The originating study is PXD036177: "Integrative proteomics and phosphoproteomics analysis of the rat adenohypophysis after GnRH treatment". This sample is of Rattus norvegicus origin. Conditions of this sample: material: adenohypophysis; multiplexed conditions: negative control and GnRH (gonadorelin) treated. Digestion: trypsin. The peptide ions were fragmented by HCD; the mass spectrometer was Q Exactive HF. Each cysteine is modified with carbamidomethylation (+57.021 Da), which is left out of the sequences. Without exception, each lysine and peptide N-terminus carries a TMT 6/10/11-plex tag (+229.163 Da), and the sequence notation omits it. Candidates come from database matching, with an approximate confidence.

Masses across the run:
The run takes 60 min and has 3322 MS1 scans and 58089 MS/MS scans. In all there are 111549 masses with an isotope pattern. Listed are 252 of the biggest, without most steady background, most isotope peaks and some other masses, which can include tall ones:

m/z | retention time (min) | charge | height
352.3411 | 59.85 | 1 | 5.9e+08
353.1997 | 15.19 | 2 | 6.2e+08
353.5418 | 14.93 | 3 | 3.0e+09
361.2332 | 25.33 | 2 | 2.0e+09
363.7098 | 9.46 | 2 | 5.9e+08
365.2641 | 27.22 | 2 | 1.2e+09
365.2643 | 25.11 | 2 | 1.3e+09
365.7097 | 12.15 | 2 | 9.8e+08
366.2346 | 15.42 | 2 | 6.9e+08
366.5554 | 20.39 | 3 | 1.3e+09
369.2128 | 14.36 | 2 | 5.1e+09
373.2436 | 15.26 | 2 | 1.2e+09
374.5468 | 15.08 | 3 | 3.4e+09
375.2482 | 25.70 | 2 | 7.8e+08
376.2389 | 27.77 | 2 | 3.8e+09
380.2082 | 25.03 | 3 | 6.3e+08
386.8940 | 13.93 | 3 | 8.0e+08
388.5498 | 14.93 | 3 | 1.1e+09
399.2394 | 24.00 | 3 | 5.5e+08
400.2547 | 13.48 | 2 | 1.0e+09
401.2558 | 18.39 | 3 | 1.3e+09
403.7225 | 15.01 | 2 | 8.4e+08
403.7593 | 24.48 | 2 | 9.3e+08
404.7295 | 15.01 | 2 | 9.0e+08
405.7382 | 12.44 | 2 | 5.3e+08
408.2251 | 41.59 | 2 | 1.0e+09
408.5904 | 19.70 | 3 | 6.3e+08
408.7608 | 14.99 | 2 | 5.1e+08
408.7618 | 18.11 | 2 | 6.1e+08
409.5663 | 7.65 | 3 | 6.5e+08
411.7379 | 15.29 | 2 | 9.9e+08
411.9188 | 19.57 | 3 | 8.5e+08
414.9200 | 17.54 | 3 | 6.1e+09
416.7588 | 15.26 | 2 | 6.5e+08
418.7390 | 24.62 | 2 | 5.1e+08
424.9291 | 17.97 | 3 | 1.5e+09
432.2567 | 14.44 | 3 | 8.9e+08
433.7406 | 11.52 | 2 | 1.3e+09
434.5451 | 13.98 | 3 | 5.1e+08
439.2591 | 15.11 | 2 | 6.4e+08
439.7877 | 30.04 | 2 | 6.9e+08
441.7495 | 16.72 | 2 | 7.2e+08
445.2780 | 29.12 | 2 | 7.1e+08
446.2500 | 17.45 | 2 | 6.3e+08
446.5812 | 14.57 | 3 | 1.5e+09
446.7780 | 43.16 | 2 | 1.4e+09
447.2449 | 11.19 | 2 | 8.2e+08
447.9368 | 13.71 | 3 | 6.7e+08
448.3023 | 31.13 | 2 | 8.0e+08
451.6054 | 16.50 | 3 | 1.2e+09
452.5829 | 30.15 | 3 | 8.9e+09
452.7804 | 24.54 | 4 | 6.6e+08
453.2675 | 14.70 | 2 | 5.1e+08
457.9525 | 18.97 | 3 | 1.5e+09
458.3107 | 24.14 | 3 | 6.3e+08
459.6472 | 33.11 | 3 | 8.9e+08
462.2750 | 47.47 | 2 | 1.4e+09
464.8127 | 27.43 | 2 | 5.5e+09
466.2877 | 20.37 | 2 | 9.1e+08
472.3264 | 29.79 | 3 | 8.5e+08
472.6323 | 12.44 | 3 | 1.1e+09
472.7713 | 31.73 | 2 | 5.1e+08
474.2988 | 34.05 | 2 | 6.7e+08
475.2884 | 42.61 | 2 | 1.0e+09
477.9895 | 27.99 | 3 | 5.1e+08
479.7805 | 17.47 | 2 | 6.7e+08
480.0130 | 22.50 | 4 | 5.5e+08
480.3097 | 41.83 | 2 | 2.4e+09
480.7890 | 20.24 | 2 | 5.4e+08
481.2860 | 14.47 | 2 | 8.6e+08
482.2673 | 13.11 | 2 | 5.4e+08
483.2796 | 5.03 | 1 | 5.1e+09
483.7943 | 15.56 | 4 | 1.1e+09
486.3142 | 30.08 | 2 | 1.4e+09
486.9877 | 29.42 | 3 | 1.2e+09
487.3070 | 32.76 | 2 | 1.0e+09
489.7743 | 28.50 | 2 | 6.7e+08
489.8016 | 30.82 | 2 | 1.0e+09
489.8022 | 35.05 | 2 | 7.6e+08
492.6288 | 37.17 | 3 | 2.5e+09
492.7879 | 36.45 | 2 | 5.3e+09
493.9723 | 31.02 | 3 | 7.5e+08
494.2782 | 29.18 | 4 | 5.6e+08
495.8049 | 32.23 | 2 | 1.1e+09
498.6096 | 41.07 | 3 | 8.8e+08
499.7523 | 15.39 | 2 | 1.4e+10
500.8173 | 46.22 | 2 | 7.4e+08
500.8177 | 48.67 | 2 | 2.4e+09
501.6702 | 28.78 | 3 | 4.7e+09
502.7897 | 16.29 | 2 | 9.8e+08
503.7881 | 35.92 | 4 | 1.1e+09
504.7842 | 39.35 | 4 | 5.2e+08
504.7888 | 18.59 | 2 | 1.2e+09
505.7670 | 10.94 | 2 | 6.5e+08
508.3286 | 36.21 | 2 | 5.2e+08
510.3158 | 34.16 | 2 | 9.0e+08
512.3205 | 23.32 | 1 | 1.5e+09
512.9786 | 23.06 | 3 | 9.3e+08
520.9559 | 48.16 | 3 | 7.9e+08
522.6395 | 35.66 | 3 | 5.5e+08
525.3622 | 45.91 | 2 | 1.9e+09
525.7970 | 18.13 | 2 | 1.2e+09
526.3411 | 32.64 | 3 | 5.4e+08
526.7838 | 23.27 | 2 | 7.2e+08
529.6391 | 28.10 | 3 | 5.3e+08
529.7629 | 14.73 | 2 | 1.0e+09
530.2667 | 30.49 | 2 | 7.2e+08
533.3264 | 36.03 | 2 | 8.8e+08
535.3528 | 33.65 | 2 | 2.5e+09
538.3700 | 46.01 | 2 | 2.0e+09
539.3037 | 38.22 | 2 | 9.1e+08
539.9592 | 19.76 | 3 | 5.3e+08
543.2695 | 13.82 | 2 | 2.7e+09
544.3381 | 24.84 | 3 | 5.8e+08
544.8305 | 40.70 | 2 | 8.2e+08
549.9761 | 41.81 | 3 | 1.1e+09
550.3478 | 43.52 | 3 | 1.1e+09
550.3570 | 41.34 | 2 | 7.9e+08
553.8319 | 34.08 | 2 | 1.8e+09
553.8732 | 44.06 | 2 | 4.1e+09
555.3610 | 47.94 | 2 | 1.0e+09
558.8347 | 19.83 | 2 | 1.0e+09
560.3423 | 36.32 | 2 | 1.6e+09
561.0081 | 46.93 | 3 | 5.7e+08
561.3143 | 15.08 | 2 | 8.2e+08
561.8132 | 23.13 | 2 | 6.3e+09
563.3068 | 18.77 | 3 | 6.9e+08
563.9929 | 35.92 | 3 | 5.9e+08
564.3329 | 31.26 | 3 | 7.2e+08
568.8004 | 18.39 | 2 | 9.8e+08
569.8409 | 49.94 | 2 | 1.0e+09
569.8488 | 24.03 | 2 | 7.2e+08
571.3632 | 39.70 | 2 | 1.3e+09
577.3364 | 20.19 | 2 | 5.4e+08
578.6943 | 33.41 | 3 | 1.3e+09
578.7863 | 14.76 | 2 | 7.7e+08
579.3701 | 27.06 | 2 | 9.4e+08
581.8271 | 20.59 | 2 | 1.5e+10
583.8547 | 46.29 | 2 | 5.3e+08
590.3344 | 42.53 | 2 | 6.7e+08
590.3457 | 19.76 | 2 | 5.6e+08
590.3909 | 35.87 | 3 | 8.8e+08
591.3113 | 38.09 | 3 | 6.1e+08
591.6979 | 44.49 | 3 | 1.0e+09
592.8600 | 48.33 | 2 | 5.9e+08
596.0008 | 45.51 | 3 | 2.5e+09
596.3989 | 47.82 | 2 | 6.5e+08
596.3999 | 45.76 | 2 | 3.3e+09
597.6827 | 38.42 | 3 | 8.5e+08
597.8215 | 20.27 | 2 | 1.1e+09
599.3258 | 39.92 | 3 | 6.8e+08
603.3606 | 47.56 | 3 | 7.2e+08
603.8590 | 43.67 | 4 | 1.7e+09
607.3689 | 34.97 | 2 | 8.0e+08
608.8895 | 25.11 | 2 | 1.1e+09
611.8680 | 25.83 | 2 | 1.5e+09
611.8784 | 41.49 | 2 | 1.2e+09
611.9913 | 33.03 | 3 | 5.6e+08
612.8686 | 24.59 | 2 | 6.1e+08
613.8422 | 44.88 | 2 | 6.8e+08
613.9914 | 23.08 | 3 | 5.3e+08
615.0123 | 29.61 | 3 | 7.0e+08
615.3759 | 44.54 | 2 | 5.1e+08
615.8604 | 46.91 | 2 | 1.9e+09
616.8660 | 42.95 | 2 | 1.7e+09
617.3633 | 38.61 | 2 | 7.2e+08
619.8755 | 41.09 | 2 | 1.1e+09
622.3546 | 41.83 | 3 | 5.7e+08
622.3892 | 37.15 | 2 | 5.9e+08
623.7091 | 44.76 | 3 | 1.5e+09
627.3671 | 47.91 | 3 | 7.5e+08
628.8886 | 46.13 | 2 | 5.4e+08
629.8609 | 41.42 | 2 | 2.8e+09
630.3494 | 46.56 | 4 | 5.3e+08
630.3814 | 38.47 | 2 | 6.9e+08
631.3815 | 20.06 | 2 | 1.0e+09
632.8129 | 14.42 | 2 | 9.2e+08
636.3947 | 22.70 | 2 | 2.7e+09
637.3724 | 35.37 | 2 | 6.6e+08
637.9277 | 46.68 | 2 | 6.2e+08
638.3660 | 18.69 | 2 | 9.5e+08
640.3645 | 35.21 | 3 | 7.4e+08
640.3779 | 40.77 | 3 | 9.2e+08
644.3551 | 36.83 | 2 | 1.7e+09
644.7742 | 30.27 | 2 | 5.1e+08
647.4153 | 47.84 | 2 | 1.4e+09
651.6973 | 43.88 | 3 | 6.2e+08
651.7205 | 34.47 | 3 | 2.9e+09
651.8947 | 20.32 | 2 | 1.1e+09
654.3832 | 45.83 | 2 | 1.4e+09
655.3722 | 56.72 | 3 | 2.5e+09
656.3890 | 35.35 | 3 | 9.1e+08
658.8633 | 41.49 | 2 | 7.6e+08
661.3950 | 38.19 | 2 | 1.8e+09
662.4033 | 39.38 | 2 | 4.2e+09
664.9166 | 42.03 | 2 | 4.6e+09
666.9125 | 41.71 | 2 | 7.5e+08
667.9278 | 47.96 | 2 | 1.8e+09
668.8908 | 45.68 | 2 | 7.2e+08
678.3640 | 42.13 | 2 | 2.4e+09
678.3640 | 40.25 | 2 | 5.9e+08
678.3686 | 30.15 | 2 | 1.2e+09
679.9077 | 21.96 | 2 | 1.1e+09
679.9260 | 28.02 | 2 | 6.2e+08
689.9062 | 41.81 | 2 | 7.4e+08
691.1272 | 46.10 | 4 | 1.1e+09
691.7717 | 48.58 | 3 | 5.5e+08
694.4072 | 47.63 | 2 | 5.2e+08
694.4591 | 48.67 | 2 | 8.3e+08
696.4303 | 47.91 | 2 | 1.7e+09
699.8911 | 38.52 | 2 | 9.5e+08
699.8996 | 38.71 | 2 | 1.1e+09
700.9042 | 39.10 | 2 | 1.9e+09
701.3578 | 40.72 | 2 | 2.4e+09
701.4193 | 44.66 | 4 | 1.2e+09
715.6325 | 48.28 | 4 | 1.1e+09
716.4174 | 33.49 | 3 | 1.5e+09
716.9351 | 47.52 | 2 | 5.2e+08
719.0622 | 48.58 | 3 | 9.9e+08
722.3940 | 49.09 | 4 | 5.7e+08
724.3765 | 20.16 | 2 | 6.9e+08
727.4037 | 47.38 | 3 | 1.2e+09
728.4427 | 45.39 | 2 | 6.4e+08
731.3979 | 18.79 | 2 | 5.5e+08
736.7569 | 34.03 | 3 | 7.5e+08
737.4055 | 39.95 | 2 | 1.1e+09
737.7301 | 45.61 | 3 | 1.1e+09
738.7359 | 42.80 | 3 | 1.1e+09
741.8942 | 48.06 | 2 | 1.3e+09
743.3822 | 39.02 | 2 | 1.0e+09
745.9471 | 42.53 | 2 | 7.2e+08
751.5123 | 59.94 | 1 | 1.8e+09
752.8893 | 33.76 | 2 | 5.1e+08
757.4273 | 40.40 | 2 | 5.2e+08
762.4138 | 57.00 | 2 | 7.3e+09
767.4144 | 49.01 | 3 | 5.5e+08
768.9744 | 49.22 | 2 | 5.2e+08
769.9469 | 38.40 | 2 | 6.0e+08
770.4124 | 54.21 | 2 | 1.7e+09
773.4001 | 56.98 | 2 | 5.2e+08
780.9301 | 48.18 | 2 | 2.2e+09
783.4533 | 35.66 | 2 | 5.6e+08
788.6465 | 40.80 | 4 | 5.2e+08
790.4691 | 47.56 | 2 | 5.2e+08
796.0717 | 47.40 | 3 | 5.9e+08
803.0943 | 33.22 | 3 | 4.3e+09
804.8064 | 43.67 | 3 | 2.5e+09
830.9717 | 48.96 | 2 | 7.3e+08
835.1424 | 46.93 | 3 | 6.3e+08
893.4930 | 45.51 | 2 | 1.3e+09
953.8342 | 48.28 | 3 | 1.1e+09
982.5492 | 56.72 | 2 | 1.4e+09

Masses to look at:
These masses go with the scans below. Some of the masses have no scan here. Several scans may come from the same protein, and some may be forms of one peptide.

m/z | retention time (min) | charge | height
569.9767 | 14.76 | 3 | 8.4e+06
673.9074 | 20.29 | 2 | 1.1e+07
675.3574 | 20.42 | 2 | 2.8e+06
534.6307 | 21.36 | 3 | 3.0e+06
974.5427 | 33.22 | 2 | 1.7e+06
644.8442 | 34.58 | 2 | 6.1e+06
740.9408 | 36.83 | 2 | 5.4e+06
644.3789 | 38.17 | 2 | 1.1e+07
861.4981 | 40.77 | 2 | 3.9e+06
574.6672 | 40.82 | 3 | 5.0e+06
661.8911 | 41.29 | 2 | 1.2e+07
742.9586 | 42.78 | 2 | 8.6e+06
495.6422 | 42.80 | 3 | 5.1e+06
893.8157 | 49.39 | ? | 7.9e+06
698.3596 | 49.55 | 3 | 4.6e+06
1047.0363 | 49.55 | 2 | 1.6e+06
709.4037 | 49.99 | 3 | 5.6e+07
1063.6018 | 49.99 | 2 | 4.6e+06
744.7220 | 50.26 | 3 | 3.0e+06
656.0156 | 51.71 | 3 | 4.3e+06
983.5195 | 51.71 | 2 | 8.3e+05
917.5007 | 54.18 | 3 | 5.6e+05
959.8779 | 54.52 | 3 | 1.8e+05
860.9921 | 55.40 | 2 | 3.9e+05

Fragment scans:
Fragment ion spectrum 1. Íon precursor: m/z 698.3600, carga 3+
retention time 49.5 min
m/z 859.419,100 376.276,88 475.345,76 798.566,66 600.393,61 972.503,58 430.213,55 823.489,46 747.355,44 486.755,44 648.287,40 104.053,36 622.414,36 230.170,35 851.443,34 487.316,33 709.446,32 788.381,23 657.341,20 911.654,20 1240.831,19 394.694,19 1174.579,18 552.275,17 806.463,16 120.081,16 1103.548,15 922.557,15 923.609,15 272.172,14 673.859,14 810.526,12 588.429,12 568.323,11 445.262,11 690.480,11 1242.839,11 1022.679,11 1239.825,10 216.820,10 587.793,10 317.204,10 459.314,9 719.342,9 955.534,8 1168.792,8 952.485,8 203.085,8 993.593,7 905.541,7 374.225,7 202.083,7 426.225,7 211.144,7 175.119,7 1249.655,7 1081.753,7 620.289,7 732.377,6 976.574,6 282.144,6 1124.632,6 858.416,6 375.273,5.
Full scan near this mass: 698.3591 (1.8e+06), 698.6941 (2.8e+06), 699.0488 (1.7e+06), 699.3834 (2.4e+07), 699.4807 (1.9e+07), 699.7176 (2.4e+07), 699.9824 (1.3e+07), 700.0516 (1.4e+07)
Peak identities: y1+ +R 175.119 | y4+ +VFF 568.323 | y7+ +PAD 851.443 | y7++ 426.225 | y8+ +T 952.485 | y11+ +PSL 1249.655 | y12++ +P 673.859 | b3+ +ECE 648.287 | b4+ +V 747.355 | y15-NH3++ 859.419 | a3+ 620.289 | int PPS 282.144 | immonium F 120.081 | whole tag 230.170
Putative peptide: ECEVPPSLTPADVFFR (prob. 90%)
Protein: Nuclear pore complex protein Nup133 (Nup133, D3Z8B2)

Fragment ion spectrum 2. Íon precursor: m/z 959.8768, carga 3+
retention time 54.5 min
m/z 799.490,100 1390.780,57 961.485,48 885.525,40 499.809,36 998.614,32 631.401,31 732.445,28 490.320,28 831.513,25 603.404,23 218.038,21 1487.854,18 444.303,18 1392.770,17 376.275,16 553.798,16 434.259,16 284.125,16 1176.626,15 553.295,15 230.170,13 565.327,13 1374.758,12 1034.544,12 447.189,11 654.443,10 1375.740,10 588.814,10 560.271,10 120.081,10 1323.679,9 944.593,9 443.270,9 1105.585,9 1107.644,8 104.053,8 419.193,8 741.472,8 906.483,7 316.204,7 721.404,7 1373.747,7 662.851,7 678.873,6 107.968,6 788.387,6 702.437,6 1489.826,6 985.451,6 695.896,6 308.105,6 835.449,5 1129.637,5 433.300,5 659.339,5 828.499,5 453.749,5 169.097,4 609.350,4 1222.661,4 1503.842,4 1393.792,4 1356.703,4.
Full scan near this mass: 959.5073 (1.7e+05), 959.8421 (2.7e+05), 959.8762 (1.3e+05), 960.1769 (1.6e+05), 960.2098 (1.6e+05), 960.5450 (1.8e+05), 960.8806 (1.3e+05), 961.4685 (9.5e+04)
Peak identities: y1+ +K 376.275 | y2+ +N 490.320 | y3+ +I 603.404 | y4+ +E 732.445 | y5+ +V 831.513 | y6+ +L 944.593 | y7+ +Y 1107.644 | y10+ +PAD 1390.780 | y10++ 695.896 | y11+ +L 1503.842 | b2+ +TI 444.303 | b4+ +PL 654.443 | b5+ +S 741.472 | b6+ +S 828.499 | b7+ +G 885.525 | b8+ +I 998.614 | b9+ +M 1129.637 | b12+ +SSA 1374.758 | b13+ +L 1487.854 | y10-NH3+ 1373.747 | int PAD 284.125 | int IMSS 419.193 | int PADY 447.189 | int PADYL 560.271 | int PADYLV 659.339 | immonium M 104.053 | whole tag 230.170
Putative peptide: TIPLSSGIMSSALPADYLVEINK (prob. 99%)
Protein: Utrophin (Utrn, G3V7L1)

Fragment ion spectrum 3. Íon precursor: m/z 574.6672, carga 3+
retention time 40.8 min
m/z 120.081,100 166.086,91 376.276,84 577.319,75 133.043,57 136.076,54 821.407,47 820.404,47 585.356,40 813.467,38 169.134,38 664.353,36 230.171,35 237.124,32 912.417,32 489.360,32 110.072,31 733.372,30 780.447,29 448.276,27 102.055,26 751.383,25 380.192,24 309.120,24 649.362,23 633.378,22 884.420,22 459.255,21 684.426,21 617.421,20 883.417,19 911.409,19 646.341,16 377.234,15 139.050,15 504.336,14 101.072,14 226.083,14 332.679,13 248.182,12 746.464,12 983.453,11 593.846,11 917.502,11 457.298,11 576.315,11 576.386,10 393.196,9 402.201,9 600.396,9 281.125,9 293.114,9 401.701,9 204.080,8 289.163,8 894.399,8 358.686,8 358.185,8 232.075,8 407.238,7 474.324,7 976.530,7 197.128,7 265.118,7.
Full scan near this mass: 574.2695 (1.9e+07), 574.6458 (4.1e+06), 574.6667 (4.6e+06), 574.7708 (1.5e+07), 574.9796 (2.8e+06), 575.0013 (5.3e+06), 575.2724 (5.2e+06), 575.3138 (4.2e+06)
Peak identities: y1+ +K 376.276 | y2+ +L 489.360 | y3+ +Q 617.421 | y4+ +E 746.464 | b2+ +NL 457.298 | b3+ +Q 585.356 | b4+ +V 684.426 | b5+ +E 813.467 | b6+ +Y 976.530 | y3-NH3+ 600.396 | immonium Q 101.072 | immonium E 102.055 | immonium Y 136.076 | whole tag 230.171
Putative peptide: NLQVEYEQLK (prob. 99%)
Protein: Utrophin (Utrn, G3V7L1)
Probable co-eluting peptide: FAESSCAF (2+), giving y1+ 166.086 | y2+ 237.124 | b2+ 448.276 | b3+ 577.319 | b4+ 664.353 | b5+ 751.383 | b6+ 911.409

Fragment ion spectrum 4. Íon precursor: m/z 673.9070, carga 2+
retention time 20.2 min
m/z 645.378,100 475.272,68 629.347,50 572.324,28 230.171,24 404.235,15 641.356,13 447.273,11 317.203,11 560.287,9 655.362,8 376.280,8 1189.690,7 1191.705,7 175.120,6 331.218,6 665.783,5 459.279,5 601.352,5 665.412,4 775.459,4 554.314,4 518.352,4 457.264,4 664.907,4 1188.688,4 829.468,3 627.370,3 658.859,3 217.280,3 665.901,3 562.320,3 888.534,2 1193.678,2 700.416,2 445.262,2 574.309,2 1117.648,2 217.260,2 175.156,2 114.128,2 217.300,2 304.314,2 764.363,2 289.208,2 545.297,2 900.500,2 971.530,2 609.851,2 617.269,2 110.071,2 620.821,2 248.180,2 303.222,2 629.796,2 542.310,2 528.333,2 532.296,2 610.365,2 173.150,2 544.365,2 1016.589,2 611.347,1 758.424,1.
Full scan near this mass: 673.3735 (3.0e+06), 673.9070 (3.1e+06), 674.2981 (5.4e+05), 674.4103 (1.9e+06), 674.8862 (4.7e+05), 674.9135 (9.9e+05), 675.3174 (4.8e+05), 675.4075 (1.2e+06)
Peak identities: y1+ +K 376.280 | y3+ +AA 518.352 | y5+ +QE 775.459 | y6+ +I 888.534 | y7+ +Q 1016.589 | b1+ +T 331.218 | b2+ +Q 459.279 | b4+ +IQ 700.416 | b5+ +E 829.468 | b6+ +A 900.500 | b7+ +A 971.530 | y5-NH3+ 758.424 | a1+ 303.222 | a3+ 544.365 | parent-H2O++ 664.907 | whole tag 230.171 | parent-H2O++ iso1 665.412
Putative peptide: TQIQEAAK (prob. 90%)
Protein: SPARC/osteonectin, cwcv and kazal like domains proteoglycan 2 (Spock2, A0ABK0M3A9)

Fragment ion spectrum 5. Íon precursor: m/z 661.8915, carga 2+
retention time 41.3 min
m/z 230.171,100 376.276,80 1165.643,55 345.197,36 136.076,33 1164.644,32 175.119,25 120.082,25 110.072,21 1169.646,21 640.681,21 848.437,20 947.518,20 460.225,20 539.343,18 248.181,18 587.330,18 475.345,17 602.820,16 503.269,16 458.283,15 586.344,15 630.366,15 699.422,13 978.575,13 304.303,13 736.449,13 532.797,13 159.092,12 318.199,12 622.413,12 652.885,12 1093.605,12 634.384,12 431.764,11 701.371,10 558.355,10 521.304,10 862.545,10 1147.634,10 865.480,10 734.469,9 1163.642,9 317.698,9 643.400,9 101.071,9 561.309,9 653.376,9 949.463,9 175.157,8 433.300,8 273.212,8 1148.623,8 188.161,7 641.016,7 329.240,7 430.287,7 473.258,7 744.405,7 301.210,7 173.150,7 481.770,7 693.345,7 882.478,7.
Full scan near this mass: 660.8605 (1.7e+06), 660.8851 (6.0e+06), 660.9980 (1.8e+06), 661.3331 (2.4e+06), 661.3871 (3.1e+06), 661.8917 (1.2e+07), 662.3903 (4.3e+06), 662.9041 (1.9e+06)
Peak identities: y1+ +K 376.276 | y2+ +V 475.345 | y3+ +F 622.413 | y4+ +N 736.449 | y6+ +LE 978.575 | b1+ +D 345.197 | b2+ +L 458.283 | b3+ +E 587.330 | b4+ +N 701.371 | b5+ +F 848.437 | b6+ +V 947.518 | a2+ 430.287 | parent-H2O++ 652.885 | parent-NH3++ 653.376 | immonium F 120.082 | whole tag 230.171
Putative peptide: DLENFVK (prob. 95%)
Protein: Utrophin (Utrn, G3V7L1)

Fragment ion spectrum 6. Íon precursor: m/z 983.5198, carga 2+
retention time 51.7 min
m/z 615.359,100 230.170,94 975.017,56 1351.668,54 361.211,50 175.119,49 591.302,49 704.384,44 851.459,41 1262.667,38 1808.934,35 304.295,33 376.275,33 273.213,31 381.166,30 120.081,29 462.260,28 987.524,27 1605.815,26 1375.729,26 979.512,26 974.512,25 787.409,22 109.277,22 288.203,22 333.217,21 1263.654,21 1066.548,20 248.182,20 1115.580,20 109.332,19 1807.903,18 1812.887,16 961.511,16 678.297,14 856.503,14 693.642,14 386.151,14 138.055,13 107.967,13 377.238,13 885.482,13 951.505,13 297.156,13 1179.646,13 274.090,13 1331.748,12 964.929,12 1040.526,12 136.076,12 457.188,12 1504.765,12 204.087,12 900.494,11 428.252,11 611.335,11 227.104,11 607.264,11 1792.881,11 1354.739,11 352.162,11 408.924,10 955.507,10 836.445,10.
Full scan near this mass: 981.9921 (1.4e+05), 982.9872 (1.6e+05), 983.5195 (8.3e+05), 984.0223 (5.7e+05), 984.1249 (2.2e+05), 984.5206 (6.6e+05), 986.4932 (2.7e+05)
Peak identities: y1+ +R 175.119 | y5+ 615.359 | y7+ +GD 787.409 | y8+ +L 900.494 | y9+ +S 987.524 | y10+ +Q 1115.580 | y11+ +F 1262.667 | y12+ +L 1375.729 | y13+ +E 1504.765 | y14+ +T 1605.815 | b1+ +M 361.211 | b2+ +T 462.260 | b3+ +E 591.302 | b4+ +L 704.384 | b5+ +F 851.459 | b6+ +Q 979.512 | b7+ +S 1066.548 | b8+ +L 1179.646 | b10+ +GD 1351.668 | b6-H2O+ 961.511 | a1+ 333.217 | parent-H2O++ 974.512 | parent-NH3++ 975.017 | immonium F 120.081 | whole tag 230.170
Putative peptide: MTELFQSLGDLNNVR (prob. 99%)
Protein: Utrophin (Utrn, G3V7L1)

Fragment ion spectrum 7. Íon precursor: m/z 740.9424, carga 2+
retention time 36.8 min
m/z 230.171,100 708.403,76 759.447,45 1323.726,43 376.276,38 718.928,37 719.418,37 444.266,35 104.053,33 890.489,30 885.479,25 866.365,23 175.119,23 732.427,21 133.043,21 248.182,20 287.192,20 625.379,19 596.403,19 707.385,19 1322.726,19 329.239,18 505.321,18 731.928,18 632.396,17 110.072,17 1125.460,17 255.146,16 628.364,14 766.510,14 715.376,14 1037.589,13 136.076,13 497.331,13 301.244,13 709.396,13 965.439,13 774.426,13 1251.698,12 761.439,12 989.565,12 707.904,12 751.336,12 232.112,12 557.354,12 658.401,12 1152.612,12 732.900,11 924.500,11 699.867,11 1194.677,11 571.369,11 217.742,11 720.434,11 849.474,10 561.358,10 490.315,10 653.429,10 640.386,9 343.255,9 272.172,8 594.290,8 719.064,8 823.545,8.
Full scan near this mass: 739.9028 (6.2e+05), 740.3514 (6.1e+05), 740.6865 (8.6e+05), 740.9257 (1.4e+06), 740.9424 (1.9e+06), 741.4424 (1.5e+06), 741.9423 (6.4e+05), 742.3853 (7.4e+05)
Peak identities: y1+ +R 175.119 | y2+ +P 272.172 | y7+ 715.376 | y9+ +GI 885.479 | y12+ +PLV 1194.677 | b1+ +G 287.192 | b3+ +PL 497.331 | b4+ +V 596.403 | b5+ +G 653.429 | b6+ +I 766.510 | y2-NH3+ 255.146 | parent-H2O++ 731.928 | parent-NH3++ 732.427 | whole tag 230.171
Putative peptide: GPLVGIGPSTTPR (prob. 99%)
Protein: Nuclear pore complex protein Nup133 (Nup133, D3Z8B2)
Probable co-eluting peptide: VDLYEAANK (2+), giving y1+ 376.276 | b2+ 444.266 | b3+ 557.354 | y3+ 561.358 | y4+ 632.396 | y5+ 761.439 | y6+ 924.500 | y7+ 1037.589 | y8+ 1152.612

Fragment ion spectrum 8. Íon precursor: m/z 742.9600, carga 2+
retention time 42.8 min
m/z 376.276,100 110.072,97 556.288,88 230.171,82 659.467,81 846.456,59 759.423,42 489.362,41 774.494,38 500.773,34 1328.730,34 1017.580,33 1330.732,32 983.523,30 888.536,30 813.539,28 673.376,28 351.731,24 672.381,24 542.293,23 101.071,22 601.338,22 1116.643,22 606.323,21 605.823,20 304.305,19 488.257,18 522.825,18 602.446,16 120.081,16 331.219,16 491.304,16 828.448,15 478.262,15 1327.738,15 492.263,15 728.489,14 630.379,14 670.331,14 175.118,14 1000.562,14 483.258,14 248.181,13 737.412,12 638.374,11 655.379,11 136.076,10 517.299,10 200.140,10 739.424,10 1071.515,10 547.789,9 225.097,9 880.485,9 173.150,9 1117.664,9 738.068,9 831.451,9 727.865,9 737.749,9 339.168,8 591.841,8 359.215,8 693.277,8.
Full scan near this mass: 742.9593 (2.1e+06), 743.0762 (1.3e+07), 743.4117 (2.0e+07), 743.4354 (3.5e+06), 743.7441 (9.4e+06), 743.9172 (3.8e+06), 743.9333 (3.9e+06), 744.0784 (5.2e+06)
Peak identities: y1+ +K 376.276 | y2+ +L 489.362 | y5+ +PIN 813.539 | b1+ +E 359.215 | b2+ +E 488.257 | b3+ +I 601.338 | b4+ +A 672.381 | a1+ 331.219 | whole tag 230.171
Putative peptide: EEIAPINLK (prob. 95%)
Protein: Utrophin (Utrn, G3V7L1)

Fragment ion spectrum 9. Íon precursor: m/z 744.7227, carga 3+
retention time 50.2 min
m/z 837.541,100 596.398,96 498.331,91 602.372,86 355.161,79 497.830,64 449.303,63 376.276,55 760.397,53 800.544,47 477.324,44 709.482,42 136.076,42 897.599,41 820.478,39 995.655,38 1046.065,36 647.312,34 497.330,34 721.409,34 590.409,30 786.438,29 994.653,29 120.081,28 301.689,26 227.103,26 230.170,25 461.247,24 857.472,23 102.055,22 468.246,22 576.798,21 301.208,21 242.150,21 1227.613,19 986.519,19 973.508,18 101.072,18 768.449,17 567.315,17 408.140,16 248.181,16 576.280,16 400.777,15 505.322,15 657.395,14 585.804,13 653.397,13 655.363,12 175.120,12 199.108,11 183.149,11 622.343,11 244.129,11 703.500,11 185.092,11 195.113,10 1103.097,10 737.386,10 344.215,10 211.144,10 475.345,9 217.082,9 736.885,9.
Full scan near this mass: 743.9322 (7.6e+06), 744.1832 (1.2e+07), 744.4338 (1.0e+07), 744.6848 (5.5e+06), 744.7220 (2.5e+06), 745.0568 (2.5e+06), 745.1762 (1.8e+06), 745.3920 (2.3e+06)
Peak identities: y1+ +R 175.120 | y4+ +ASQ 461.247 | y5+ +D 576.280 | y6+ +A 647.312 | y7+ +L 760.397 | y9+ +NV 973.508 | b3+ +WLQ 657.395 | b4+ +E 786.438 | b5+ +A 857.472 | b6+ +E 986.519 | immonium Q 101.072 | immonium E 102.055 | whole tag 230.170
Putative peptide: WLQEAETTANVLADASQR (prob. 90%)
Protein: Utrophin (Utrn, G3V7L1)

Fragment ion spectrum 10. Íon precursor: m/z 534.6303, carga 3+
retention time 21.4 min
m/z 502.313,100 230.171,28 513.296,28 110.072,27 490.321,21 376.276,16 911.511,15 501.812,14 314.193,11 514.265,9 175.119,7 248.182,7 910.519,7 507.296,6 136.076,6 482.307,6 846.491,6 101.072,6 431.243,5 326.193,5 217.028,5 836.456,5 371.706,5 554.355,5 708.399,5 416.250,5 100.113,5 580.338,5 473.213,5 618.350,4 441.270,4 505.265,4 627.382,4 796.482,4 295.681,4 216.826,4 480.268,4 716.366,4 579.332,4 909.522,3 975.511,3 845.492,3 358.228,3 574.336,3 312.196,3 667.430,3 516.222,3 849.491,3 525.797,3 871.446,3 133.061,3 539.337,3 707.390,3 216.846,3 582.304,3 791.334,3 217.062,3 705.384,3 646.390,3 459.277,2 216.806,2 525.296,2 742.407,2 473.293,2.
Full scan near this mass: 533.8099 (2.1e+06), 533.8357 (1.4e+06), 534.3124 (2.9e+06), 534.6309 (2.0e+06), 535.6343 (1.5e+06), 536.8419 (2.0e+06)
Peak identities: y1+ +K 376.276 | y2+ +N 490.321 | y3+ +H 627.382 | y3++ 314.193 | y4+ +D 742.407 | y4++ 371.706 | y5+ +E 871.446 | b2+ +M[Oxidation]Q 505.265 | b3+ +I 618.350 | b6+ +LED 975.511 | y2-NH3+ 473.293 | b2-CH4SO+ 441.270 | b3-CH4SO+ 554.355 | b5-CH4SO+ 796.482 | b6-CH4SO+ 911.511 | parent-CH4SO+++ 513.296 | immonium Q 101.072 | immonium H 110.072 | whole tag 230.171
Putative peptide: M[Oxidation]QILEDHNK (prob. 99%)
Protein: Utrophin (Utrn, G3V7L1) (or a close relative)

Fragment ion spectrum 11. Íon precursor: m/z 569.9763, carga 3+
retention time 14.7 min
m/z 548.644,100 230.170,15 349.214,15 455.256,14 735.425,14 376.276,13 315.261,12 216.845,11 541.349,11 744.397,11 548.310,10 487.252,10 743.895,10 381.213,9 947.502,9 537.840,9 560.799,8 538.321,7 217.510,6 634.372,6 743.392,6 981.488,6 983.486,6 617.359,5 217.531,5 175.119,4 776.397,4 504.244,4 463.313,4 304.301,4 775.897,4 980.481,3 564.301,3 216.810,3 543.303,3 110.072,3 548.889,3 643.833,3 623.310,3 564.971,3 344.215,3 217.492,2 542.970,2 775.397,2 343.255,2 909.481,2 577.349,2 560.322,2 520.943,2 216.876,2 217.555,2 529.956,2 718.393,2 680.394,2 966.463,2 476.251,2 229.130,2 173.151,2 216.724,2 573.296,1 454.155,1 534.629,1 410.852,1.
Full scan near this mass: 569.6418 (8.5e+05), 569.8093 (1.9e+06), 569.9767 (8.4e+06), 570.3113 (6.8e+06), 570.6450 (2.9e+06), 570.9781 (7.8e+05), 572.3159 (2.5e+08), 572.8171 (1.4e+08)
Peak identities: y1+ +K 376.276 | y2+ +S 463.313 | y3+ +N 577.349 | y4+ +G 634.372 | y5+ +T 735.425 | y7+ +PD 947.502 | b1+ +I 343.255 | b4++ +M[Oxidation]RD 381.213 | b6++ +PD 487.252 | b9++ +TGN 623.310 | y3-NH3+ 560.322 | y5-NH3+ 718.393 | b4-NH3+ 744.397 | a1+ 315.261 | parent-CH4SO+++ 548.644 | parent-NH3+++ 564.301 | whole tag 230.170
Putative peptide: IM[Oxidation]RDPDTGNSK (prob. 99%)
Protein: Splicing factor 3B subunit 4 (Sf3b4, Q6AYL5)

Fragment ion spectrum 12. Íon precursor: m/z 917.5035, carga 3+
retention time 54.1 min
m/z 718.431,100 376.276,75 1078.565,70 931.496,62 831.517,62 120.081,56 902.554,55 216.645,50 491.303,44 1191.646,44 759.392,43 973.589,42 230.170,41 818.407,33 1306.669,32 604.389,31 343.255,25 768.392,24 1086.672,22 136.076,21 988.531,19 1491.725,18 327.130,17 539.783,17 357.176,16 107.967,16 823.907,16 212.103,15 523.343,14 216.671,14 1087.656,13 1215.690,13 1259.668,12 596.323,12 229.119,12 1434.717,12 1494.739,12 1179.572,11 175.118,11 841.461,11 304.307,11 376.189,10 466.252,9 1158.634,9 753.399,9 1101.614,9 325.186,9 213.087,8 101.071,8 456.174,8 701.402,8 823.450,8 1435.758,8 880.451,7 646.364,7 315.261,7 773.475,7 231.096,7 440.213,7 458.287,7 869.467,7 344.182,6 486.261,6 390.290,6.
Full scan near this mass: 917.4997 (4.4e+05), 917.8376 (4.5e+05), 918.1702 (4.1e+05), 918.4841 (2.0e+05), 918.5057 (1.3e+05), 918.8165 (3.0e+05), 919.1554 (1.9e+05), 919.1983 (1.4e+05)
Peak identities: y1+ +K 376.276 | y2+ +D 491.303 | y3+ +L 604.389 | y4+ +N 718.431 | y5+ +I 831.517 | y6+ +A 902.554 | y7+ +A 973.589 | y8+ +L 1086.672 | b1+ +L 343.255 | b2+ +D 458.287 | b4+ +TS 646.364 | b6+ +GD 818.407 | b7+ +L 931.496 | b8+ +F 1078.565 | b9+ +L 1191.646 | b10+ +D 1306.669 | y4-NH3+ 701.402 | a1+ 315.261 | int TE-H2O 213.087 | int DL 229.119 | int TE 231.096 | int TEL 344.182 | int LDQ 357.176 | int DLF 376.189 | immonium Q 101.071 | immonium F 120.081 | whole tag 230.170
Putative peptide: LDTSGDLFLDQTELAAINLDK (prob. 99%)
Protein: SPARC/osteonectin, cwcv and kazal like domains proteoglycan 2 (Spock2, A0ABK0M3A9)

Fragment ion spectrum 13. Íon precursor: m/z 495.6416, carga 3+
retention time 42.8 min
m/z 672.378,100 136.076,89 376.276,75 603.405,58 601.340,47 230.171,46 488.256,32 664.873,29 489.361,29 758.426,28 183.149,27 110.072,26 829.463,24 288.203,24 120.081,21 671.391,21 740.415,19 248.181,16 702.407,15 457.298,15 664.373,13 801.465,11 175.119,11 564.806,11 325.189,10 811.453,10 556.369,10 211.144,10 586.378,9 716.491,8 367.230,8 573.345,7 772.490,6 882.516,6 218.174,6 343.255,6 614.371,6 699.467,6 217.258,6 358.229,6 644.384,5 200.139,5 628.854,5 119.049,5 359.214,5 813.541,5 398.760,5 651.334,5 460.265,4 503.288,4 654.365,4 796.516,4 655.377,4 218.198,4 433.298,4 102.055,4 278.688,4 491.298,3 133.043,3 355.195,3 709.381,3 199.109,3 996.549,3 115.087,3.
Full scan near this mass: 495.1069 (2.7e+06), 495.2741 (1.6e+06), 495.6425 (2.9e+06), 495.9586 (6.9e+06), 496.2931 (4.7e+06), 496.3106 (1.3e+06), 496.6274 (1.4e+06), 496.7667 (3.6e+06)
The same neutral mass as scan 8, at another charge and at about the same time. Shared peaks include scan 8's b1+, b2+, b3+, b4+, y1+, y2+ and y5+.
Peak identities: y1+ +K 376.276 | y2+ +L 489.361 | y3+ +N 603.405 | y4+ +I 716.491 | y5+ +P 813.541 | b1+ +E 359.214 | b2+ +E 488.256 | b3+ +I 601.340 | b4+ +A 672.378 | b6+ +PI 882.516 | b7+ +N 996.549 | y3-NH3+ 586.378 | y4-NH3+ 699.467 | y5-NH3+ 796.516 | y5-NH3++ 398.760 | b4-H2O+ 654.365 | a2+ 460.265 | a3+ 573.345 | a4+ 644.384 | int PI-CO 183.149 | int PI 211.144 | int PIN 325.189 | immonium E 102.055 | whole tag 230.171
Putative peptide: EEIAPINLK (prob. 99%)
Protein: Utrophin (Utrn, G3V7L1)

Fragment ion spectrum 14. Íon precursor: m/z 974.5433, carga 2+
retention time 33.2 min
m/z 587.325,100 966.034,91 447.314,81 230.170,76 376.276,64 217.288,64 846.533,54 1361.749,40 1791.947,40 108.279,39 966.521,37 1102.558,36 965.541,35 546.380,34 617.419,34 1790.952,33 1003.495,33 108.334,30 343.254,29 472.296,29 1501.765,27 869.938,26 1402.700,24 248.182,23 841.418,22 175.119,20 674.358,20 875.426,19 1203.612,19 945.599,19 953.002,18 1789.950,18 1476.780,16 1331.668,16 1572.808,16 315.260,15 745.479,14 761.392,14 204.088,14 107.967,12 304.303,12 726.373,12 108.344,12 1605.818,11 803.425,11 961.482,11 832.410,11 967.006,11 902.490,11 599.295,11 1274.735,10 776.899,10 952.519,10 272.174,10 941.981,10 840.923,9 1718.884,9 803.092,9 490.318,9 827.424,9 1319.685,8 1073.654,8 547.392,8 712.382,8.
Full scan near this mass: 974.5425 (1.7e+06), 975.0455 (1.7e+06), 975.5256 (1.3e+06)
Peak identities: y1+ +K 376.276 | y2+ +A 447.314 | y3+ +V 546.380 | y4+ +A 617.419 | y5+ +Q 745.479 | y6+ +T 846.533 | y7+ +V 945.599 | y8+ +Q 1073.654 | y10+ +SN 1274.735 | y11+ +S 1361.749 | y12+ +D 1476.780 | y13+ +E 1605.818 | y13++ 803.425 | b1+ +L 343.254 | b2+ +E 472.296 | b3+ +D 587.325 | b4+ +S 674.358 | b5+ +S 761.392 | b6+ +N 875.426 | b7+ +Q 1003.495 | b8+ +V 1102.558 | b9+ +T 1203.612 | b10+ +Q 1331.668 | b11+ +A 1402.700 | b12+ +V 1501.765 | b13+ +A 1572.808 | a1+ 315.260 | parent-H2O++ 965.541 | parent-NH3++ 966.034 | whole tag 230.170
Putative peptide: LEDSSNQVTQAVAK (prob. 99%)
Protein: Utrophin (Utrn, G3V7L1)

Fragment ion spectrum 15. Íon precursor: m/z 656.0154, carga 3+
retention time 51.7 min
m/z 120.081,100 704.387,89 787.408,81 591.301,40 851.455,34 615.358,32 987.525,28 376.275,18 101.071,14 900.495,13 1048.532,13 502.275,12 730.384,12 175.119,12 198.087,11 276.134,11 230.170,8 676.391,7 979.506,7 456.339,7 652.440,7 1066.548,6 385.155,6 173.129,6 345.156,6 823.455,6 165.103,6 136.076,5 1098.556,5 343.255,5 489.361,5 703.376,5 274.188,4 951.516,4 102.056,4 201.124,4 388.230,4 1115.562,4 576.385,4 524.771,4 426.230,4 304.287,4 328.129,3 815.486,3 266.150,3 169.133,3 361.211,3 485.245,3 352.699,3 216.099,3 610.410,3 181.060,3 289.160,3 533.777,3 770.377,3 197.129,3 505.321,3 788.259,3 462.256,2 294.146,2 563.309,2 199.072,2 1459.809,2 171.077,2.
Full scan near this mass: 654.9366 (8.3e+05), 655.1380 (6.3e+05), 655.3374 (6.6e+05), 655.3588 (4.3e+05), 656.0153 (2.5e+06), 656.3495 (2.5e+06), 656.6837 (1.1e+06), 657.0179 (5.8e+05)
The same neutral mass as scan 6, at another charge and at about the same time. Recurring here: that scan's b5+, b6+, b7+, y1+, y5+, y7+, y8+ and y9+.
Peak identities: y1+ +R 175.119 | y2+ +V 274.188 | y3+ +N 388.230 | y4+ +N 502.275 | y5+ +L 615.358 | y6+ +D 730.384 | y7+ +G 787.408 | y8+ +L 900.495 | y9+ +S 987.525 | b1+ +M 361.211 | b2+ +T 462.256 | b3+ +E 591.301 | b4+ +L 704.387 | b5+ +F 851.455 | b6+ +Q 979.506 | b7+ +S 1066.548 | y4-NH3+ 485.245 | y7-NH3+ 770.377 | y10-NH3+ 1098.556 | b7-H2O+ 1048.532 | a3+ 563.309 | a4+ 676.391 | a5+ 823.455 | a6+ 951.516 | int SL-CO 173.129 | int QS-H2O 198.087 | int SL 201.124 | int QS 216.099 | int FQ 276.134 | immonium Q 101.071 | immonium E 102.056 | immonium F 120.081 | whole tag 230.170
Putative peptide: MTELFQSLGDLNNVR (prob. 99%)
Protein: Utrophin (Utrn, G3V7L1)

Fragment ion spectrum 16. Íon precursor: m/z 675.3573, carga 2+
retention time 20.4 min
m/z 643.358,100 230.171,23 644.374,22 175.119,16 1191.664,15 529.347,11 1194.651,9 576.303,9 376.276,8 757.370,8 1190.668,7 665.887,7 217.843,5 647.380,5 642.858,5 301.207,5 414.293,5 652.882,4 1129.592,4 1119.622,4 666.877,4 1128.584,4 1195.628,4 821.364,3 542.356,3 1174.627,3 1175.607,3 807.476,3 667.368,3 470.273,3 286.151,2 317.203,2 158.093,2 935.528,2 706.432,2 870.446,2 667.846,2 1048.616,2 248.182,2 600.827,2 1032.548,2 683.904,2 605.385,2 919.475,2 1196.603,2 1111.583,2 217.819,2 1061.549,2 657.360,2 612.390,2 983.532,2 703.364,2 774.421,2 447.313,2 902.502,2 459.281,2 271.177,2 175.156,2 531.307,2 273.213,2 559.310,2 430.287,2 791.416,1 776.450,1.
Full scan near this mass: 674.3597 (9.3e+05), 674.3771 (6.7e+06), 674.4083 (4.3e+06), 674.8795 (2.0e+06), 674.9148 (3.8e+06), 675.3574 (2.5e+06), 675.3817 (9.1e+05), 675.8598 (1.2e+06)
Peak identities: y1+ +R 175.119 | y4+ +LLQ 529.347 | y5+ +D 644.374 | y6+ +M[Oxidation] 791.416 | y7+ +Q 919.475 | b4+ 559.310 | b6+ +M[Oxidation]D 821.364 | b9+ +LLQ 1175.607 | y1-NH3+ 158.093 | y2-NH3+ 286.151 | b6-CH4SO+ 757.370 | parent-CH4SO++ 643.358 | whole tag 230.171
Putative peptide: GGSQM[Oxidation]DLLQR (prob. 99%)
Protein: Utrophin (Utrn, G3V7L1)

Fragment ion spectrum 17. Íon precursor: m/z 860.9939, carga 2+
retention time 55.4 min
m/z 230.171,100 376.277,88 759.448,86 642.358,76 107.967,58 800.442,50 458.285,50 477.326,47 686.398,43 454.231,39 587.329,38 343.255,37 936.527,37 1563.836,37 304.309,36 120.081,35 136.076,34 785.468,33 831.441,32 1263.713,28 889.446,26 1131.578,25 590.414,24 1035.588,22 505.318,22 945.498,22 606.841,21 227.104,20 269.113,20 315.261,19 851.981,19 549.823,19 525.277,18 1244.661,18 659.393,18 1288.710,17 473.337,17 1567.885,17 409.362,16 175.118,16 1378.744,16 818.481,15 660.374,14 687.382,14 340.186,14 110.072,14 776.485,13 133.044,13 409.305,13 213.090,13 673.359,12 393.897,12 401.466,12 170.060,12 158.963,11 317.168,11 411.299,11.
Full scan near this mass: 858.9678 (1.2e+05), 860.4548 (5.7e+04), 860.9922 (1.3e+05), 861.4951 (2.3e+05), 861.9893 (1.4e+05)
Peak identities: y1+ +K 376.277 | y2+ +T 477.326 | y3+ +L 590.414 | y4+ +W 776.485 | y5+ +C 936.527 | y6+ +V 1035.588 | y8+ +EV 1263.713 | y9+ +D 1378.744 | b1+ +L 343.255 | b2+ +D 458.285 | b3+ +E 587.329 | b4+ +V 686.398 | b5+ +V 785.468 | b6+ +C 945.498 | b7+ +W 1131.578 | b8+ +L 1244.661 | a1+ 315.261 | parent-H2O++ 851.981 | immonium C(cam) 133.044 | whole tag 230.171
Putative peptide: LDEVVCWLTK (prob. 99%)
Protein: Utrophin (Utrn, G3V7L1)

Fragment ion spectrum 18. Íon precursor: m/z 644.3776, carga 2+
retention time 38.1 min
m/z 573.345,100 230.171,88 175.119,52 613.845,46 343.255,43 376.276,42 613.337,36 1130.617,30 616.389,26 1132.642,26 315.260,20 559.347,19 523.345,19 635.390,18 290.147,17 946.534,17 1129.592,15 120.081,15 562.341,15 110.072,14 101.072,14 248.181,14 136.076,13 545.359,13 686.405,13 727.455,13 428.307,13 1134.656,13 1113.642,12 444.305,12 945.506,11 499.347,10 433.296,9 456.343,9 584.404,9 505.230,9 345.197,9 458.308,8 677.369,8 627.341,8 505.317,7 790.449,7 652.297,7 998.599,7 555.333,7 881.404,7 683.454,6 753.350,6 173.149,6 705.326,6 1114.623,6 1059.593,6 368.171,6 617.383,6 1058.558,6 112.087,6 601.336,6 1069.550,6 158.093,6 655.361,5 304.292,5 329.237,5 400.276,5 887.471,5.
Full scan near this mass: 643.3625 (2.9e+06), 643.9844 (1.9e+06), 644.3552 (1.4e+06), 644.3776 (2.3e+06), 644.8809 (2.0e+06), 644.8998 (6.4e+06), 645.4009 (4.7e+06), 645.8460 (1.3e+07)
Peak identities: y1+ +R 175.119 | y2+ +D 290.147 | y8+ 945.506 | b1+ +L 343.255 | b2+ +L 456.343 | b3+ +Q 584.404 | b4+ +V 683.454 | b7+ +SVE 998.599 | b8+ +D 1113.642 | y1-NH3+ 158.093 | a1+ 315.260 | immonium Q 101.072 | immonium R-NH3 112.087 | whole tag 230.171
Putative peptide: LLQVSVEDR (prob. 99%)
Protein: Utrophin (Utrn, G3V7L1)

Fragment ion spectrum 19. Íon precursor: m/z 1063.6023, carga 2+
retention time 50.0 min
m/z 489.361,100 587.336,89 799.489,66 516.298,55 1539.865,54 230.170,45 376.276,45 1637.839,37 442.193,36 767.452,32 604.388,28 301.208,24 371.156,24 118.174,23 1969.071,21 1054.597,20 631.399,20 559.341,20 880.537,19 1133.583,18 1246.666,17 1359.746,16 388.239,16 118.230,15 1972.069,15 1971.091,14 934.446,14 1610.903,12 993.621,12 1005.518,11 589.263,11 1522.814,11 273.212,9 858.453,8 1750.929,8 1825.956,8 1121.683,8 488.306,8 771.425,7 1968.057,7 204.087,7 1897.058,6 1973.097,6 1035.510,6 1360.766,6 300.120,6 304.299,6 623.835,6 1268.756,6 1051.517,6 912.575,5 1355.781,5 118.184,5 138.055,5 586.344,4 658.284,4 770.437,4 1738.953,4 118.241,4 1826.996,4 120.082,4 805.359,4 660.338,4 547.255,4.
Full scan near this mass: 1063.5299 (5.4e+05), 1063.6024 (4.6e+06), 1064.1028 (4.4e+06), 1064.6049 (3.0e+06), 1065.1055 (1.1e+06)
Peak identities: y1+ +K 376.276 | y2+ +L 489.361 | y3+ +D 604.388 | y4+ +Y 767.452 | y5+ +L 880.537 | y6+ +L 993.621 | y7+ +Q 1121.683 | y8+ +F 1268.756 | y9+ +S 1355.781 | y11+ +PS 1539.865 | y11++ 770.437 | y12+ +A 1610.903 | y13+ +Q 1738.953 | b1+ +A 301.208 | b2+ +S 388.239 | b3+ +Q 516.298 | b4+ +A 587.336 | b6+ +PS 771.425 | b7+ +S 858.453 | b8+ +F 1005.518 | b9+ +Q 1133.583 | b10+ +L 1246.666 | b11+ +L 1359.746 | b12+ +Y 1522.814 | b13+ +D 1637.839 | b14+ +L 1750.929 | a1+ 273.212 | a3+ 488.306 | a4+ 559.341 | parent-H2O++ 1054.597 | int PSSFQ 547.255 | int PSSFQL 660.338 | immonium F 120.082 | whole tag 230.170
Putative peptide: ASQAPSSFQLLYDLK (prob. 99%)
Protein: C-1-tetrahydrofolate synthase, cytoplasmic (Mthfd1, P27653)

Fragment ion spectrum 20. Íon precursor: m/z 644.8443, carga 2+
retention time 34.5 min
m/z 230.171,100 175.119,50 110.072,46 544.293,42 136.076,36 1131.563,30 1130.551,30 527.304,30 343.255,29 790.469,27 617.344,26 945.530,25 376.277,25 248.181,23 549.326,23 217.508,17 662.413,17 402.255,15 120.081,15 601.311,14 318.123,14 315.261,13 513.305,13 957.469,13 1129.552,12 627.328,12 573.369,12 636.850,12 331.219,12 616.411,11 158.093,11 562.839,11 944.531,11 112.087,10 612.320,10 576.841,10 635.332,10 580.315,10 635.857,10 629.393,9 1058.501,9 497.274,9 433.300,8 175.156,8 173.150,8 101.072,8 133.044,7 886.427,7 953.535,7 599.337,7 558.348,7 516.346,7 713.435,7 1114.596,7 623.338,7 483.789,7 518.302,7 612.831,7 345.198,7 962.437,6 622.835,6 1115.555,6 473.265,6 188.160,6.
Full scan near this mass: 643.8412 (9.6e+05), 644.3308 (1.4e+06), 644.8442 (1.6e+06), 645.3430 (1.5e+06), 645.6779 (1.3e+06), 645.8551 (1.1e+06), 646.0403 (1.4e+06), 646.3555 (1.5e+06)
Peak identities: y1+ +R 175.119 | y6+ 886.427 | y7+ +A 957.469 | b1+ +T 331.219 | b2+ +A 402.255 | b3+ +F 549.326 | b4+ +L 662.413 | b5+ +Q 790.469 | b6+ +Y 953.535 | y1-NH3+ 158.093 | y2-NH3+ 318.123 | parent-H2O++ 635.332 | immonium Q 101.072 | immonium R-NH3 112.087 | immonium F 120.081 | immonium C(cam) 133.044 | immonium Y 136.076 | whole tag 230.171
Putative peptide: TAFLQYCR as its M+1 isotope (prob. 99%)
Protein: Nuclear pore complex protein Nup133 (Nup133, D3Z8B2)

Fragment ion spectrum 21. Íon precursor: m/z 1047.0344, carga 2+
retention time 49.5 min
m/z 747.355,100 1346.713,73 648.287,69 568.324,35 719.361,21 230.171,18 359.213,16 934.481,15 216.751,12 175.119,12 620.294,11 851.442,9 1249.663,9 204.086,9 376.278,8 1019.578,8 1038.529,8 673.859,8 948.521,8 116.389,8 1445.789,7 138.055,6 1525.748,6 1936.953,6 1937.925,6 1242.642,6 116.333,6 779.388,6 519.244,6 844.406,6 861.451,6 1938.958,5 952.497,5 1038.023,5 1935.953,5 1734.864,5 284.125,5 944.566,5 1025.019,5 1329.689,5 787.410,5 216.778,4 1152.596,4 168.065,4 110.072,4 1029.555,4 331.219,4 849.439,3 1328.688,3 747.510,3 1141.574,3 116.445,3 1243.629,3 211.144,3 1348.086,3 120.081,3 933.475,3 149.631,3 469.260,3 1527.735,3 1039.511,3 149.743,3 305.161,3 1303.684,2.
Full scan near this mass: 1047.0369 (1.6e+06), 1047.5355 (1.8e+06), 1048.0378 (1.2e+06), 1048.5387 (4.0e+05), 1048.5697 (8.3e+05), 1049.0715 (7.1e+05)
The same neutral mass as scan 1, at another charge and at about the same time. Shared peaks include that scan's b3+, b4+, y1+, y4+, y7+, y8+, y11+ and y12++.
Peak identities: y1+ +R 175.119 | y3+ +FF 469.260 | y4+ +V 568.324 | y7+ +PAD 851.442 | y8+ +T 952.497 | y10+ +SL 1152.596 | y11+ +P 1249.663 | y12+ +P 1346.713 | y12++ 673.859 | y13+ +V 1445.789 | y15+ +CE 1734.864 | b1+ +E 359.213 | b2+ +C 519.244 | b3+ +E 648.287 | b4+ +V 747.355 | b5+ +P 844.406 | b8+ +PSL 1141.574 | b9+ +T 1242.642 | b12+ +PAD 1525.748 | y2-NH3+ 305.161 | y8-H2O+ 934.481 | y12-H2O+ 1328.688 | y12-NH3+ 1329.689 | a1+ 331.219 | a3+ 620.294 | a4+ 719.361 | parent-H2O++ 1038.023 | parent-NH3++ 1038.529 | int PAD 284.125 | immonium F 120.081 | whole tag 230.171
Putative peptide: ECEVPPSLTPADVFFR (prob. 99%)
Protein: Nuclear pore complex protein Nup133 (Nup133, D3Z8B2)

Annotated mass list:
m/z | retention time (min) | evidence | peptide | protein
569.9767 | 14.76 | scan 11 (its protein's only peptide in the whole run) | IM[Oxidation]RDPDTGNSK | Sf3b4 (rests on one peptide)
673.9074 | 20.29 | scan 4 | TQIQEAAK | Spock2
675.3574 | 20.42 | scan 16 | GGSQM[Oxidation]DLLQR | Utrn
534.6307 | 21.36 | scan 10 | M[Oxidation]QILEDHNK | Utrn (or a close relative)
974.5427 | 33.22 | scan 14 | LEDSSNQVTQAVAK | Utrn
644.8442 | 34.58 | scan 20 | TAFLQYCR as its M+1 isotope | Nup133
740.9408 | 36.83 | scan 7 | GPLVGIGPSTTPR | Nup133
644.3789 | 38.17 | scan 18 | LLQVSVEDR | Utrn
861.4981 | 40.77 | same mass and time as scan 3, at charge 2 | NLQVEYEQLK | Utrn
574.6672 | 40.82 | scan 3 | NLQVEYEQLK | Utrn
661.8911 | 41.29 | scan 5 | DLENFVK | Utrn
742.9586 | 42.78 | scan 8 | EEIAPINLK | Utrn
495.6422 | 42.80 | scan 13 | EEIAPINLK | Utrn
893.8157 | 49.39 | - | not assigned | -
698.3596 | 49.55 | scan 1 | ECEVPPSLTPADVFFR | Nup133
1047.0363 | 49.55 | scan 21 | ECEVPPSLTPADVFFR | Nup133
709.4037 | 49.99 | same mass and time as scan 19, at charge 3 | ASQAPSSFQLLYDLK | Mthfd1
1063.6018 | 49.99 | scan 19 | ASQAPSSFQLLYDLK | Mthfd1
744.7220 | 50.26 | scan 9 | WLQEAETTANVLADASQR | Utrn
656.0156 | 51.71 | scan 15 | MTELFQSLGDLNNVR | Utrn
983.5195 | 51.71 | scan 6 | MTELFQSLGDLNNVR | Utrn
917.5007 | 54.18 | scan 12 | LDTSGDLFLDQTELAAINLDK | Spock2
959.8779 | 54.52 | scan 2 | TIPLSSGIMSSALPADYLVEINK | Utrn
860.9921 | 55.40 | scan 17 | LDEVVCWLTK | Utrn

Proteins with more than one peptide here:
- Scans 1, 7, 20 and 21: 3 peptides of Nuclear pore complex protein Nup133 (Nup133, D3Z8B2). These scans cover residues 18-30, 522-529 and 674-689 of its 1154 residues.
- Scans 2, 3, 5, 6, 8, 9, 10, 13, 14, 15, 16, 17 and 18: 11 peptides of Utrophin (Utrn, G3V7L1). These scans cover residues 628-641, 1413-1422, 1846-1868, 2083-2092, 2438-2462, 2727-2735, 2770-2778, 2832-2846, 3263-3272 and 3319-3327 of its 3419 residues. 1 of the peptides could also come from a close relative.
- Scans 4 and 12: 2 peptides of SPARC/osteonectin, cwcv and kazal like domains proteoglycan 2 (Spock2, A0ABK0M3A9). These scans cover residues 256-276 and 319-326 of its 464 residues.